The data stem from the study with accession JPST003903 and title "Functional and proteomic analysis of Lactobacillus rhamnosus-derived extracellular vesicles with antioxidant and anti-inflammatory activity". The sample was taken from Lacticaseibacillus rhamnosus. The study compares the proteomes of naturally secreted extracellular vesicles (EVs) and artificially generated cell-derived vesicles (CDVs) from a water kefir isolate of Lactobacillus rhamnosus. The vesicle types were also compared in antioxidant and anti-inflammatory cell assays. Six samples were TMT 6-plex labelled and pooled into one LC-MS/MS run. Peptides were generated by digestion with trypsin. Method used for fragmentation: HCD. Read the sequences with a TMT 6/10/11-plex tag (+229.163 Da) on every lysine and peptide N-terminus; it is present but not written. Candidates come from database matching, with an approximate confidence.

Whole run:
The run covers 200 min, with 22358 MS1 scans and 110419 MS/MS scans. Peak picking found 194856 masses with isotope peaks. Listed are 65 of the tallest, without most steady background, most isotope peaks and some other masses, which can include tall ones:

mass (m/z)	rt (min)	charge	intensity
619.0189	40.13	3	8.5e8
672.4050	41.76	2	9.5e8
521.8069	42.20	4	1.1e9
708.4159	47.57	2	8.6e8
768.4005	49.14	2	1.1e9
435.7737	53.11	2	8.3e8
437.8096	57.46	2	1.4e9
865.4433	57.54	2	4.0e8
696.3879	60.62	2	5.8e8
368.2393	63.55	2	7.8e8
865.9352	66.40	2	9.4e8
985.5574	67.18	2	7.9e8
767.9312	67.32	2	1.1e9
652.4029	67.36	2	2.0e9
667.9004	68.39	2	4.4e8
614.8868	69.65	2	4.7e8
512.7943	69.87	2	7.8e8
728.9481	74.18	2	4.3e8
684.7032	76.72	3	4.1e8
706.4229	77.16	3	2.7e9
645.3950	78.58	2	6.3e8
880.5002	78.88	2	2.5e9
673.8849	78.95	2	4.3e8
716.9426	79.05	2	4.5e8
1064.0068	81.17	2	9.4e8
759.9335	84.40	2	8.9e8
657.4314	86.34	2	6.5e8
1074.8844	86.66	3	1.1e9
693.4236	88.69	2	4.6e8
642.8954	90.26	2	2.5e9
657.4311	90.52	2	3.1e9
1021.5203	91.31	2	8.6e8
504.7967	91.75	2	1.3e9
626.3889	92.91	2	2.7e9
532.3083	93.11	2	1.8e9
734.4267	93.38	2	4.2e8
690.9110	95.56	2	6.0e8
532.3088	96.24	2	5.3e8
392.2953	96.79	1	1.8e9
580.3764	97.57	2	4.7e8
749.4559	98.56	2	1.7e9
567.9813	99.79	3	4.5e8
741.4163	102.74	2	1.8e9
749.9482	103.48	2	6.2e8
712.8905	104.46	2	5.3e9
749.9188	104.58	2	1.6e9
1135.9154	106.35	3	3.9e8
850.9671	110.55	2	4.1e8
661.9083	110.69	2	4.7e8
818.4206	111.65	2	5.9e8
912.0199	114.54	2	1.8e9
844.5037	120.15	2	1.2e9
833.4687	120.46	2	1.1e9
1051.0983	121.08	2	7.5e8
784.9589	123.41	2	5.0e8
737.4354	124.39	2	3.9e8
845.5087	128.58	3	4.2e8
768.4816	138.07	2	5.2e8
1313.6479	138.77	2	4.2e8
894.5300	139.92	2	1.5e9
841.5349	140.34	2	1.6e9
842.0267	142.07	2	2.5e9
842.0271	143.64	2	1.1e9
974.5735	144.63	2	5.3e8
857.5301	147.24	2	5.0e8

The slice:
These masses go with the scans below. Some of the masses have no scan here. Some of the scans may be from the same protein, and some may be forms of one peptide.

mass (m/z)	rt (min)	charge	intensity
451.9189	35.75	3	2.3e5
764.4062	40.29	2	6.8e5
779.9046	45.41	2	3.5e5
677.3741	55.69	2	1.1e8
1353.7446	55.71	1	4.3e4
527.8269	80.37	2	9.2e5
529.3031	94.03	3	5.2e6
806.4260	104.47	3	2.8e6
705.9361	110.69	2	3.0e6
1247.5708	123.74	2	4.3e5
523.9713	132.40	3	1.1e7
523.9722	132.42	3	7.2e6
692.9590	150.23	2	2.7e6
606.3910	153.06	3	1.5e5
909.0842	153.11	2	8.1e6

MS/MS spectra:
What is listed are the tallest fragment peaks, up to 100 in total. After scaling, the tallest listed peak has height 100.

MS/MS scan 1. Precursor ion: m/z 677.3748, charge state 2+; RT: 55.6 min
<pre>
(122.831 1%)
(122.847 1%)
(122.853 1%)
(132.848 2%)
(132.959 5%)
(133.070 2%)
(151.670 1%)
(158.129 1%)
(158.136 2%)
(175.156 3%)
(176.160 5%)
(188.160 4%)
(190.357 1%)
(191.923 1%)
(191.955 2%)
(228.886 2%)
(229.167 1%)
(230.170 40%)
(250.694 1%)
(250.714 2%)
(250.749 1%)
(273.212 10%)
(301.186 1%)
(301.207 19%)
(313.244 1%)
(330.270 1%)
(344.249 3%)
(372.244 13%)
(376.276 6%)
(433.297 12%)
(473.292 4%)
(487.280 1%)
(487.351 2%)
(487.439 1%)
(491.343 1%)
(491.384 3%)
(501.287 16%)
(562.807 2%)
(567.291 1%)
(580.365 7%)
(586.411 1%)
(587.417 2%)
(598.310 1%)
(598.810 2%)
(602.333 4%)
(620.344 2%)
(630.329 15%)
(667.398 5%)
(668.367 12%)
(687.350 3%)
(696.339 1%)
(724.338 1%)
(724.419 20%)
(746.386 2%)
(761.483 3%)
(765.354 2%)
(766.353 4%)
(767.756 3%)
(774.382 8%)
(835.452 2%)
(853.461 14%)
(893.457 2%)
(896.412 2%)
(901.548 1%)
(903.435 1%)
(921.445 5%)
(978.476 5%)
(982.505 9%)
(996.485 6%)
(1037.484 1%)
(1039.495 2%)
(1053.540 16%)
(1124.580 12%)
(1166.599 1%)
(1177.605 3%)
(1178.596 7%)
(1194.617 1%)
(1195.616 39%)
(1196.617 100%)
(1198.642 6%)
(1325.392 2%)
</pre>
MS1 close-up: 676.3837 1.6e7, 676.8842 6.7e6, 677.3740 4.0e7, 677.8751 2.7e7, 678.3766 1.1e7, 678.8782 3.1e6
Sequences that fit:
1. AAEEGSFGK, very high, 99%
Annotated peaks:
230.170  tag ion
273.212  a1
301.207  b1
344.249  a2
372.244  b2
376.276  y1
433.297  y2
473.292  a3
501.287  b3
580.365  y3
602.333  a4
630.329  b4
667.398  y4
668.367  precursor-H2O 2+
687.350  b5
724.419  y5
746.386  a6
774.382  b6
835.452  y6-H2O
853.461  y6
893.457  a7
903.435  b7-H2O
921.445  b7
978.476  b8
982.505  y7
1053.540  y8

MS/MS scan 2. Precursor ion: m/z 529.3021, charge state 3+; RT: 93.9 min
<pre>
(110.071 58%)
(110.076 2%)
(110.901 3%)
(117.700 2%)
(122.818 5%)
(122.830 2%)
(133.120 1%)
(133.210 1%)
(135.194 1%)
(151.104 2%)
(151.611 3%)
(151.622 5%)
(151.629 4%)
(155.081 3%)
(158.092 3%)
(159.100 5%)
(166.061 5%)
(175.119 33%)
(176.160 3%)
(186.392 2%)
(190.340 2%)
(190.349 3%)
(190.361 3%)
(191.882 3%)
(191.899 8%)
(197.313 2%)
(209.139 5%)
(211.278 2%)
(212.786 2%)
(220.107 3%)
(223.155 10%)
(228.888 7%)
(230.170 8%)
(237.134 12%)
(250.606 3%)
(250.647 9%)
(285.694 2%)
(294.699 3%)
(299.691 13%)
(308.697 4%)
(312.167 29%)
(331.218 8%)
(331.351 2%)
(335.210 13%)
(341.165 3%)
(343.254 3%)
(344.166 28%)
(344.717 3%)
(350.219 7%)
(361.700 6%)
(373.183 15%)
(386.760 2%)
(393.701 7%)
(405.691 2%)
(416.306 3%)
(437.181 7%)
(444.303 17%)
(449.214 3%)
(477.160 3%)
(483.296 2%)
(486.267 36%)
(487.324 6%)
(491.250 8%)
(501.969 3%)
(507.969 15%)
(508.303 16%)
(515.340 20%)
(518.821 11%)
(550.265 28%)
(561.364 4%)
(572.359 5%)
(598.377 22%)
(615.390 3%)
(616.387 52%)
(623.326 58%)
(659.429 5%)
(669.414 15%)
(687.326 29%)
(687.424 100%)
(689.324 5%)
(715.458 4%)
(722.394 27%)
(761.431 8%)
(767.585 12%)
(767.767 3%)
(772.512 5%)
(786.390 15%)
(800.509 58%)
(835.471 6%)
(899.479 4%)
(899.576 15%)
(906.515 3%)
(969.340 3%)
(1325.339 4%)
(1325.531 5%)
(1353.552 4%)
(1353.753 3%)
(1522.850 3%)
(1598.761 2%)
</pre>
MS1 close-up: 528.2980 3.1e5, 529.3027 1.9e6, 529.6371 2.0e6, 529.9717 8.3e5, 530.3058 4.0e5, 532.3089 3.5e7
Sequences that fit:
1. TLATAIVHIM[+15.9949]DR, very high, 99%
Annotated peaks:
110.071  immonium H
158.092  y1-NH3
175.119  y1
209.139  int. VH-CO
230.170  tag ion
237.134  int. VH
312.167  y5-CH4SO 2+
331.218  b1
344.166  y5 2+
350.219  int. IVH
361.700  y6-CH4SO 2+
373.183  y3-CH4SO
393.701  y6 2+
416.306  a2
437.181  y3
444.303  b2
486.267  y4-CH4SO
507.969  precursor-CH4SO 3+
508.303  precursor-CH4SO 3+ 13C
515.340  b3
518.821  b8 2+
550.265  y4
598.377  b4-H2O
616.387  b4
623.326  y5-CH4SO
659.429  a5
669.414  b5-H2O
687.326  y5
687.424  b5
722.394  y6-CH4SO
772.512  a6
786.390  y6
800.509  b6
899.479  y7
899.576  b7
906.515  y8-CH4SO

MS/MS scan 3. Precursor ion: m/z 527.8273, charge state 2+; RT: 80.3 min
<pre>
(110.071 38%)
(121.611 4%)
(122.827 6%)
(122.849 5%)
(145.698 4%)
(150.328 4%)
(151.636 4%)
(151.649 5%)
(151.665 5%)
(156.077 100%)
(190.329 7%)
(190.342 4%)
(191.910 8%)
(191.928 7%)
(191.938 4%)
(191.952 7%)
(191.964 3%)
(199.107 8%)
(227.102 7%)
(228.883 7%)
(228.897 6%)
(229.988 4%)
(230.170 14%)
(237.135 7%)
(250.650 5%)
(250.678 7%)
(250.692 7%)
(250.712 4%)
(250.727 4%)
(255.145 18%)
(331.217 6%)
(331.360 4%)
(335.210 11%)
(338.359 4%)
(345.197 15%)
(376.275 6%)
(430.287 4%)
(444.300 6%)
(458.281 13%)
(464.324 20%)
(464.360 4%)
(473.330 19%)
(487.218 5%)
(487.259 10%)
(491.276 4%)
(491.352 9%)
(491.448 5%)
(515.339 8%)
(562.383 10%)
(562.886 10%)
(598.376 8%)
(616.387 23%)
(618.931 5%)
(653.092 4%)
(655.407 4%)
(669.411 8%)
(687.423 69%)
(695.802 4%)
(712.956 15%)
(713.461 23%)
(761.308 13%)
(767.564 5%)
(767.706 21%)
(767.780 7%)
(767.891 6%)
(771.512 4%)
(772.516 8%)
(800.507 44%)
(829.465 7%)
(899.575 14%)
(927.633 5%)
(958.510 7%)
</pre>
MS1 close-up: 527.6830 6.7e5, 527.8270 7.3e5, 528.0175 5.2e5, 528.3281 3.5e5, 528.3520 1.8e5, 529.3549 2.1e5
Relative to scan 2, the neutral mass is about 531.24 Da lighter. The peaks in common include that scan's b1, b2, b3, b4, b5, b6 and b7. Shifted by that mass: that scan's y5 to 156.077 (y1 here), y6 to 255.145 (y2 here).
Sequences that fit:
1. TLATAIVH, very high, 99%
Annotated peaks:
110.071  immonium H
156.077  y1
230.170  tag ion
237.135  y2-H2O
255.145  y2
331.217  b1
444.300  b2
515.339  b3
598.376  b4-H2O
616.387  b4
669.411  b5-H2O
687.423  b5
772.516  a6
800.507  b6
899.575  b7

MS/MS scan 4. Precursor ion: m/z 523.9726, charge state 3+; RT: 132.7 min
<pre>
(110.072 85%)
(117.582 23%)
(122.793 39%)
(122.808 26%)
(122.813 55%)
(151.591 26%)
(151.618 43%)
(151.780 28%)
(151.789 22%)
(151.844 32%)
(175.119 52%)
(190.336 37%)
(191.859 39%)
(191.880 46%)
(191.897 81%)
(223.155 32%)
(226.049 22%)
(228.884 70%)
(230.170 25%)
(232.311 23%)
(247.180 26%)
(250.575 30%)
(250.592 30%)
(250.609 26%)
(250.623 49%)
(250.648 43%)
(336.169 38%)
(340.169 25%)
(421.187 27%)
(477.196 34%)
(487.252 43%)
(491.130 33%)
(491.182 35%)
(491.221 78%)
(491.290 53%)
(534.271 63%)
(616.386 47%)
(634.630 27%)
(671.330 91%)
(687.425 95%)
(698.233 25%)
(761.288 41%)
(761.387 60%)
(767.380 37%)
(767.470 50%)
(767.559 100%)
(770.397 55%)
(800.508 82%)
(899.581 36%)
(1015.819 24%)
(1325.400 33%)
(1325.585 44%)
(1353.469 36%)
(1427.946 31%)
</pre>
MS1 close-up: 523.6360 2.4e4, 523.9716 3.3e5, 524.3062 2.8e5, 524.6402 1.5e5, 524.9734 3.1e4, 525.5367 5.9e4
Relative to scan 2, the neutral mass is about 15.99 Da lighter. Recurring here: scan 2's b4, b5, b6, b7 and y1. Moved by the same mass, divided by the ion's charge: scan 2's y3 to 421.187, y4 to 534.271, y5 to 671.330, y5 2+ to 336.169, y6 to 770.397.
Sequences that fit:
1. TLATAIVHIMDR, very high, 99%
Annotated peaks:
110.072  immonium H
175.119  y1
230.170  tag ion
336.169  y5 2+
421.187  y3
534.271  y4
616.386  b4
671.330  y5
687.425  b5
770.397  y6
800.508  b6
899.581  b7

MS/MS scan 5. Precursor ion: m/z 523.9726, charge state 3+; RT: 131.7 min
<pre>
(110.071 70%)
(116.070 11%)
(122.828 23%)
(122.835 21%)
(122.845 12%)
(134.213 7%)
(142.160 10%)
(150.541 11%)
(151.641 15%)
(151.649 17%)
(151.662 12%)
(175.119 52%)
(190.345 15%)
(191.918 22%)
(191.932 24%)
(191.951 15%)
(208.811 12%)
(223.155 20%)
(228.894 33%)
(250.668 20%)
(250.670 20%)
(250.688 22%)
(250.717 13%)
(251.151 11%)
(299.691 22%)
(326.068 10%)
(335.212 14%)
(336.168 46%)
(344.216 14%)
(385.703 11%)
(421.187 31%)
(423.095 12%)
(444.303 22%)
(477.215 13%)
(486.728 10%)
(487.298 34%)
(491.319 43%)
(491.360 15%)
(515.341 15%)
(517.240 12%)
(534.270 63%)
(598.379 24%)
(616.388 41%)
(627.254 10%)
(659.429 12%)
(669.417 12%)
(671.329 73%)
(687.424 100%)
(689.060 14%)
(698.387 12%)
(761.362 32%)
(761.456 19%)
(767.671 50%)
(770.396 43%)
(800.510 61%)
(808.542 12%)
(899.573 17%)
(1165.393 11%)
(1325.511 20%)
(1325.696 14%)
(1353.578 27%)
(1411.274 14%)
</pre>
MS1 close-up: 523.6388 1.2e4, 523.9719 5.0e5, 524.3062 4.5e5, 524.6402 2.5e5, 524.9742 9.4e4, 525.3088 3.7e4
Same precursor as scan 4. The peaks in common include that scan's b6, b7, y1, y3, y4, y5, y5 2+ and y6.
Sequences that fit:
1. TLATAIVHIMDR, very high, 99%
Annotated peaks:
110.071  immonium H
175.119  y1
223.155  int. HI-CO
251.151  int. HI
336.168  y5 2+
385.703  y6 2+
421.187  y3
444.303  b2
515.341  b3
517.240  y4-NH3
534.270  y4
598.379  b4-H2O
616.388  b4
659.429  a5
669.417  b5-H2O
671.329  y5
687.424  b5
770.396  y6
800.510  b6
899.573  b7

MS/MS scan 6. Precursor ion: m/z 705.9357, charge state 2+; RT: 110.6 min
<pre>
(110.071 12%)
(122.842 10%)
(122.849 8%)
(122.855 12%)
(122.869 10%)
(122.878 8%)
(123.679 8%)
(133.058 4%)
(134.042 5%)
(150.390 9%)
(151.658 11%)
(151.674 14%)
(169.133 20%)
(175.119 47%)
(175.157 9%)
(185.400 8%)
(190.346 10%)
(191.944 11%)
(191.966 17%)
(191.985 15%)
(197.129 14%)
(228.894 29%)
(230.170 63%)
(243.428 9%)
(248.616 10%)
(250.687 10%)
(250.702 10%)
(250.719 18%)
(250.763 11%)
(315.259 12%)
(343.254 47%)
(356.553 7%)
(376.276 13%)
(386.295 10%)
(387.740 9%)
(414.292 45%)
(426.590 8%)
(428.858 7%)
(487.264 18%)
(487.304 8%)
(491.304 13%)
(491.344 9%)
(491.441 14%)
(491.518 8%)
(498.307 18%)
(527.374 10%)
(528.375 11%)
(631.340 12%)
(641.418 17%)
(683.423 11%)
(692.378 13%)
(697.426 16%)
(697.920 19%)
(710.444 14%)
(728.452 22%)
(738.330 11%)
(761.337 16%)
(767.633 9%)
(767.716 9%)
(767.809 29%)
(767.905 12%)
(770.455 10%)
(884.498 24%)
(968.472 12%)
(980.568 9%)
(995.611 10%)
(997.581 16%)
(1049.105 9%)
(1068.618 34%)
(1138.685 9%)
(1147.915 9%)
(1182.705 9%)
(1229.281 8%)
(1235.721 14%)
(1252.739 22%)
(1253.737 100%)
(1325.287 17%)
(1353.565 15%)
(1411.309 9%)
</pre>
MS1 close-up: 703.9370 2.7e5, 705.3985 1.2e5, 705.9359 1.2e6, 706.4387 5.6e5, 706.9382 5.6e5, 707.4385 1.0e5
Sequences that fit:
1. LAINSPLGAAVR, very high, 99%
Annotated peaks:
175.119  y1
230.170  tag ion
315.259  a1
343.254  b1
386.295  a2
414.292  b2
527.374  b3
641.418  b4
683.423  y7
697.426  precursor-NH3 2+
710.444  b5-H2O
728.452  b5
770.455  y8
884.498  y9
995.611  b8
997.581  y10
1068.618  y11

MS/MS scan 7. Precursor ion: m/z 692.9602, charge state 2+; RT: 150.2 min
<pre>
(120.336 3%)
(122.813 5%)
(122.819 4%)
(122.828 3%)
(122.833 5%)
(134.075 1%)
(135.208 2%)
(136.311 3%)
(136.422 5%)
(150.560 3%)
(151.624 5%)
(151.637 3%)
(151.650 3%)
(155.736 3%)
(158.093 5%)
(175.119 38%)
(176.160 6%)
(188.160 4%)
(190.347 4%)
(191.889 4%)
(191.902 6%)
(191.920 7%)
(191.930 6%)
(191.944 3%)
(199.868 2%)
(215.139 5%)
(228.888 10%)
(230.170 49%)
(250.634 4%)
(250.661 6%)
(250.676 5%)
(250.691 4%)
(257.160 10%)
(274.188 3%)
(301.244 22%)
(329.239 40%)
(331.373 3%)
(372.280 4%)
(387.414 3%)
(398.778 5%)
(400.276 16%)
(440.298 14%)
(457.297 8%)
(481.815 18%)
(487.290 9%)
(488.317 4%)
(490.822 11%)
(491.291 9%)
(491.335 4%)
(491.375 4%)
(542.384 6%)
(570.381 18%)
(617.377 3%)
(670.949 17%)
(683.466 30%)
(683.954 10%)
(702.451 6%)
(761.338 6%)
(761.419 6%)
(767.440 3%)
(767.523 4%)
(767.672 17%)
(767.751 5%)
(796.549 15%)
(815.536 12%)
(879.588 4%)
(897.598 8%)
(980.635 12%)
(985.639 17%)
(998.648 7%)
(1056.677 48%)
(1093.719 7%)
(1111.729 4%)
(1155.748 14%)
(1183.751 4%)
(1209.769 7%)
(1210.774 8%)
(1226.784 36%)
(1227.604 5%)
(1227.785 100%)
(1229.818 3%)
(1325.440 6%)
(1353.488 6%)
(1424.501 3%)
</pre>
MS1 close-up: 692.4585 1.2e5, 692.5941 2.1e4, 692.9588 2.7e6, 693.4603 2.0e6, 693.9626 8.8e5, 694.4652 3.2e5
Sequences that fit:
1. VAGLLLTTLVR, very high, 99%
Annotated peaks:
158.093  y1-NH3
175.119  y1
215.139  int. LT
230.170  tag ion
257.160  y2-NH3
274.188  y2
301.244  a1
329.239  b1
372.280  a2
400.276  b2
457.297  b3
488.317  y4
542.384  a4
570.381  b4
683.466  b5
683.954  precursor-H2O 2+
702.451  y6
796.549  b6
815.536  y7
879.588  b7-H2O
897.598  b7
980.635  b8-H2O
985.639  y9
998.648  b8
1056.677  y10
1093.719  b9-H2O
1111.729  b9

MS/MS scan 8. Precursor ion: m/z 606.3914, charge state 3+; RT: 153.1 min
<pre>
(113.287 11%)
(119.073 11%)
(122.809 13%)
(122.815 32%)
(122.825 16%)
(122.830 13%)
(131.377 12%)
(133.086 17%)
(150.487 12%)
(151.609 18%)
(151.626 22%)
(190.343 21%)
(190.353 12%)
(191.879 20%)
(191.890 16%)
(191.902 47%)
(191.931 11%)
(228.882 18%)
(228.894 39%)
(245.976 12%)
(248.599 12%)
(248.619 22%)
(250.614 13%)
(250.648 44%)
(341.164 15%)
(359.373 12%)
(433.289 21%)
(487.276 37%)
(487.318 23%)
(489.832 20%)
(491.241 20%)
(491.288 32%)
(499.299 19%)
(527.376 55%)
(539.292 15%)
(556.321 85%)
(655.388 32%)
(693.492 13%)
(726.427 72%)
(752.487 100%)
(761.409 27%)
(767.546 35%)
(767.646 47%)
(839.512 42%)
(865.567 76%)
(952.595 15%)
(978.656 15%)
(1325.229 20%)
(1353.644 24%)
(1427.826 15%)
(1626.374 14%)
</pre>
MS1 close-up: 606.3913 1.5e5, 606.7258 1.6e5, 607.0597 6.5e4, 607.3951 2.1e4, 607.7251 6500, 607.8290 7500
Sequences that fit:
1. IAIPAGLILAVGAGPVR, very high, 99%
Annotated peaks:
499.299  y5
527.376  b3
539.292  y6-NH3
556.321  y6
655.388  y7
726.427  y8
752.487  b6
839.512  y9
865.567  b7
952.595  y10
978.656  b8

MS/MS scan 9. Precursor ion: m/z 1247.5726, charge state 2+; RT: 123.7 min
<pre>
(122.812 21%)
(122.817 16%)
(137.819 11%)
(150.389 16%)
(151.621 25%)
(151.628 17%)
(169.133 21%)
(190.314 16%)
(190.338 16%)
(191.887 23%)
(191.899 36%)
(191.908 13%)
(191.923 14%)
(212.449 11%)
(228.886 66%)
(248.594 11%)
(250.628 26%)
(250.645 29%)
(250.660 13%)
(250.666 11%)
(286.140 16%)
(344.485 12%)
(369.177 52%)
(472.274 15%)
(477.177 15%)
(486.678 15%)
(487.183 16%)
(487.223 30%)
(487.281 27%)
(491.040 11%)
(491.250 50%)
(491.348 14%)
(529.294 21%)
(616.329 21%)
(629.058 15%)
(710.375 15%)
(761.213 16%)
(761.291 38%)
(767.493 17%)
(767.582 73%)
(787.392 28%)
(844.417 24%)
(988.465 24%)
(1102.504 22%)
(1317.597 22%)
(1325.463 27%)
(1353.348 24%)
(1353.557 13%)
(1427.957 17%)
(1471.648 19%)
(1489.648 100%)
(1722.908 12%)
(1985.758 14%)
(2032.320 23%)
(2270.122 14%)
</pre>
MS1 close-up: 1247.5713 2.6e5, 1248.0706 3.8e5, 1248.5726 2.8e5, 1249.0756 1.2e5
Sequences that fit:
1. QGGGSGNGGSNSGAGDPVGDIIDNY, high, 90%
Annotated peaks:
286.140  int. GDI
369.177  int. GDPV
472.274  b3
529.294  b4
616.329  b5
787.392  b7
844.417  b8
988.465  b10
1102.504  b11
1317.597  b14
1471.648  b16-H2O
1489.648  b16

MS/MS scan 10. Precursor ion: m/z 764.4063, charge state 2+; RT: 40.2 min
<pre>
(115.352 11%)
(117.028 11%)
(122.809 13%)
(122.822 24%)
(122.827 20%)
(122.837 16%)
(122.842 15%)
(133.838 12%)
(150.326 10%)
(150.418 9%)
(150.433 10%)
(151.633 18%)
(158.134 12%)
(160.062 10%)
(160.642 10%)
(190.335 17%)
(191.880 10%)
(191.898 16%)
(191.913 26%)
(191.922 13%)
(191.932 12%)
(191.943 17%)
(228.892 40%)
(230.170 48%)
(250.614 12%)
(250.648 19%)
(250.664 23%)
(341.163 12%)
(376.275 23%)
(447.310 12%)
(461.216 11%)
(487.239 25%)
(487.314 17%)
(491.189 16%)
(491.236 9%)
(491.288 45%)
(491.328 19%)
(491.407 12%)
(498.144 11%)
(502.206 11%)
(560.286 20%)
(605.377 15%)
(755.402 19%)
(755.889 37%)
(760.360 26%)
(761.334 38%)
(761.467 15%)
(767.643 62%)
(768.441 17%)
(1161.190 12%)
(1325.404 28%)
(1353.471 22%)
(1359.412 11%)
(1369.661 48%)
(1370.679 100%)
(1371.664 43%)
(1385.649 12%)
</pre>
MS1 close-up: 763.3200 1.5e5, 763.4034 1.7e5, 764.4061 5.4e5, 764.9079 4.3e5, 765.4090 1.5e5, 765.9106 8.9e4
Sequences that fit:
1. SENAEYSAAK, moderate, 75%
Annotated peaks:
230.170  tag ion
376.275  y1
447.310  y2
560.286  b3
605.377  y4
755.402  precursor-H2O 2+
755.889  precursor-NH3 2+
760.360  b5
768.441  y5

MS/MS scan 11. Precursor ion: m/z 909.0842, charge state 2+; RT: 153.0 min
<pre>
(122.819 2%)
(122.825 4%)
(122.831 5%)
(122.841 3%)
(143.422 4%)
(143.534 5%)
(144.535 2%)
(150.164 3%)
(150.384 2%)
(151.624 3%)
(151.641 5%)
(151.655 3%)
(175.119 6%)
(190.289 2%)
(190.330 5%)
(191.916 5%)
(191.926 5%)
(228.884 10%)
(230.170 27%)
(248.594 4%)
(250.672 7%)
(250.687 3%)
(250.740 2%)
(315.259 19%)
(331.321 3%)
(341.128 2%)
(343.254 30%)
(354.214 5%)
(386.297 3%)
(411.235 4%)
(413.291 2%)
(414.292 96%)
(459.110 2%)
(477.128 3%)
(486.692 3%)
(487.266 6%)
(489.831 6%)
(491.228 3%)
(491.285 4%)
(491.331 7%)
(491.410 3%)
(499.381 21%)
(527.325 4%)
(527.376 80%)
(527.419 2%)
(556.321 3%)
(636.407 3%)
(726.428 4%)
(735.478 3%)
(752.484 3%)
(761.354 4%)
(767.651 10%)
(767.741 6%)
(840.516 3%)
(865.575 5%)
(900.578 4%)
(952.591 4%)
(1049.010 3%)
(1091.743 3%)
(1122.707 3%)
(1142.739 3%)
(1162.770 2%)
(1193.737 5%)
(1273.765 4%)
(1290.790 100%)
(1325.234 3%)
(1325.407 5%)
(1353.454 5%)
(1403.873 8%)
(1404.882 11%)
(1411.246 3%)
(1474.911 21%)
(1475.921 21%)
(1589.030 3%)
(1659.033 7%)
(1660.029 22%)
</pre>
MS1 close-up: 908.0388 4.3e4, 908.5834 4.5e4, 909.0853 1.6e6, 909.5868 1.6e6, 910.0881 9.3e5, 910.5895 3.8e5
Same neutral mass as scan 8, at another charge and at about the same time. Recurring here: that scan's b3, b6, b7, y6, y8 and y10.
Sequences that fit:
1. IAIPAGLILAVGAGPVR, very high, 99%
Annotated peaks:
175.119  y1
230.170  tag ion
315.259  a1
343.254  b1
354.214  y3-NH3
386.297  a2
411.235  y4-NH3
414.292  b2
499.381  a3
527.376  b3
556.321  y6
726.428  y8
752.484  b6
865.575  b7
900.578  precursor-NH3 2+
952.591  y10
1091.743  b9
1122.707  y12
1162.770  b10
1193.737  y13
1273.765  y14-NH3
1290.790  y14
1403.873  y15
1404.882  y15 13C
1474.911  y16
1475.921  y16 13C

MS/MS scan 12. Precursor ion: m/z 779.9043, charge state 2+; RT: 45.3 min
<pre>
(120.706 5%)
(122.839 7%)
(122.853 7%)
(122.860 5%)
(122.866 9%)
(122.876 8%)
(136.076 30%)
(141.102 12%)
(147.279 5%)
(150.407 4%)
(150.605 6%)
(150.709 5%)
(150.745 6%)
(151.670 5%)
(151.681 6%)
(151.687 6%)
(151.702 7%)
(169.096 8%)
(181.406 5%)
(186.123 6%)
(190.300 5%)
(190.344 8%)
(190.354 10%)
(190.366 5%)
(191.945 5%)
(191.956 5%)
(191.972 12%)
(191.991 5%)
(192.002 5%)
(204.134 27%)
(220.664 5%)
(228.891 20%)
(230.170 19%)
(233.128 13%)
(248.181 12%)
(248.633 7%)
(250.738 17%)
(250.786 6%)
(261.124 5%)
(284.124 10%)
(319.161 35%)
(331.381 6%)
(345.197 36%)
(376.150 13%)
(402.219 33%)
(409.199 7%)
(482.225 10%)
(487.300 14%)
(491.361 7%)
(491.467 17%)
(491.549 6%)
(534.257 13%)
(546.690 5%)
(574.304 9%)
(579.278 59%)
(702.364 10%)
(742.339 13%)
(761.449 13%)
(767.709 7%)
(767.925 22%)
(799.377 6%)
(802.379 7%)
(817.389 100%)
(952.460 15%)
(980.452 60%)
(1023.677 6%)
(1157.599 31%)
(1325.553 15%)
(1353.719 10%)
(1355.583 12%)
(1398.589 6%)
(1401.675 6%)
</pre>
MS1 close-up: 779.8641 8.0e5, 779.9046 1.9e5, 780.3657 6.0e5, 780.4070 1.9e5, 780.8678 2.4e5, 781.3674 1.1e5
Sequences that fit: no reliable match

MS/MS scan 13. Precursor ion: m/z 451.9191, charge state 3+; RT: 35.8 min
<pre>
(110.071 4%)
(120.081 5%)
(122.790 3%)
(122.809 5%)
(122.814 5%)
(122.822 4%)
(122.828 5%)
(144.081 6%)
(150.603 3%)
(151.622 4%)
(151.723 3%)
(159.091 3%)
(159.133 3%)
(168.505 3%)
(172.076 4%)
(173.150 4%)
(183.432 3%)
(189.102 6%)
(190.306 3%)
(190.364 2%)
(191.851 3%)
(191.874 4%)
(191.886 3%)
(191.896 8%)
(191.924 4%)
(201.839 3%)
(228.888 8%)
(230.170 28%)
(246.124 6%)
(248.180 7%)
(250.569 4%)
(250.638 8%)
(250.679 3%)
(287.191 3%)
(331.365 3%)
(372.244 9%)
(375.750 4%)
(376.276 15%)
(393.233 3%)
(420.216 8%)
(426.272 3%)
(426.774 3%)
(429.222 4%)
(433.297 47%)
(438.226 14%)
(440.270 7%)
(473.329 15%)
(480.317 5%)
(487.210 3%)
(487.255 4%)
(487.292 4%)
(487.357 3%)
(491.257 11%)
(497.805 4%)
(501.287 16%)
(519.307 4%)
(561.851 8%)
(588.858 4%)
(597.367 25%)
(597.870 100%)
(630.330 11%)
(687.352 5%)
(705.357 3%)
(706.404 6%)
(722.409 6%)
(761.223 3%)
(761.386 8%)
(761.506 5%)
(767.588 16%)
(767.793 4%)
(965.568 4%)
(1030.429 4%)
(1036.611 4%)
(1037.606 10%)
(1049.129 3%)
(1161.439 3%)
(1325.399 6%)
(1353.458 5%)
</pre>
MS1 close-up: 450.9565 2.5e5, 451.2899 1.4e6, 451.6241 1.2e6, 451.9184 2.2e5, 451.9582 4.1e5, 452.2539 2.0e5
The same neutral mass as scan 1, at another charge, but 20 min earlier. The peaks in common include scan 1's b2, b3, b4, b5, y1 and y2.
Sequences that fit:
1. AAEEGSFGK, very high, 99%
Annotated peaks:
120.081  immonium F
230.170  tag ion
372.244  b2
376.276  y1
433.297  y2
501.287  b3
630.330  b4
687.352  b5
706.404  y5-H2O

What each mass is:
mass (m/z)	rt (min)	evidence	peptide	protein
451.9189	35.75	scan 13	AAEEGSFGK	PTS mannose/fructose/sorbose transporter subunit IIC (A0A0D6U9N8)
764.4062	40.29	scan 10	SENAEYSAAK (uncertain)	greA, if the peptide is right
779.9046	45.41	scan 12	not assigned	-
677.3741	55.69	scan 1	AAEEGSFGK	PTS mannose/fructose/sorbose transporter subunit IIC (A0A0D6U9N8)
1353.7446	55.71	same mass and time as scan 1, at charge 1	AAEEGSFGK	PTS mannose/fructose/sorbose transporter subunit IIC (A0A0D6U9N8)
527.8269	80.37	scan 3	TLATAIVH	PTS mannose/fructose/sorbose transporter subunit IIC (A0A0D6U9N8)
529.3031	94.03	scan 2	TLATAIVHIM[+15.9949]DR	PTS mannose/fructose/sorbose transporter subunit IIC (A0A0D6U9N8)
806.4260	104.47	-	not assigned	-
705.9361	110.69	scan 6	LAINSPLGAAVR	greA
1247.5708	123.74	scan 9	QGGGSGNGGSNSGAGDPVGDIIDNY	PTS mannose/fructose/sorbose transporter subunit IIC (A0A0D6U9N8)
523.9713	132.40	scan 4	TLATAIVHIMDR	PTS mannose/fructose/sorbose transporter subunit IIC (A0A0D6U9N8)
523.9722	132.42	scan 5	TLATAIVHIMDR	PTS mannose/fructose/sorbose transporter subunit IIC (A0A0D6U9N8)
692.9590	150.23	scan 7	VAGLLLTTLVR	PTS mannose/fructose/sorbose transporter subunit IIC (A0A0D6U9N8)
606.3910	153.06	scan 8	IAIPAGLILAVGAGPVR	PTS mannose/fructose/sorbose transporter subunit IIC (A0A0D6U9N8)
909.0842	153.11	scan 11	IAIPAGLILAVGAGPVR	PTS mannose/fructose/sorbose transporter subunit IIC (A0A0D6U9N8)

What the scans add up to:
- Scans 1, 2, 3, 4, 5, 7, 8, 9, 11 and 13: 6 peptides of PTS mannose/fructose/sorbose transporter subunit IIC (BWR10_13900, A0A0D6U9N8). These scans cover residues 107-138, 154-170 and 246-270 of its 270 residues.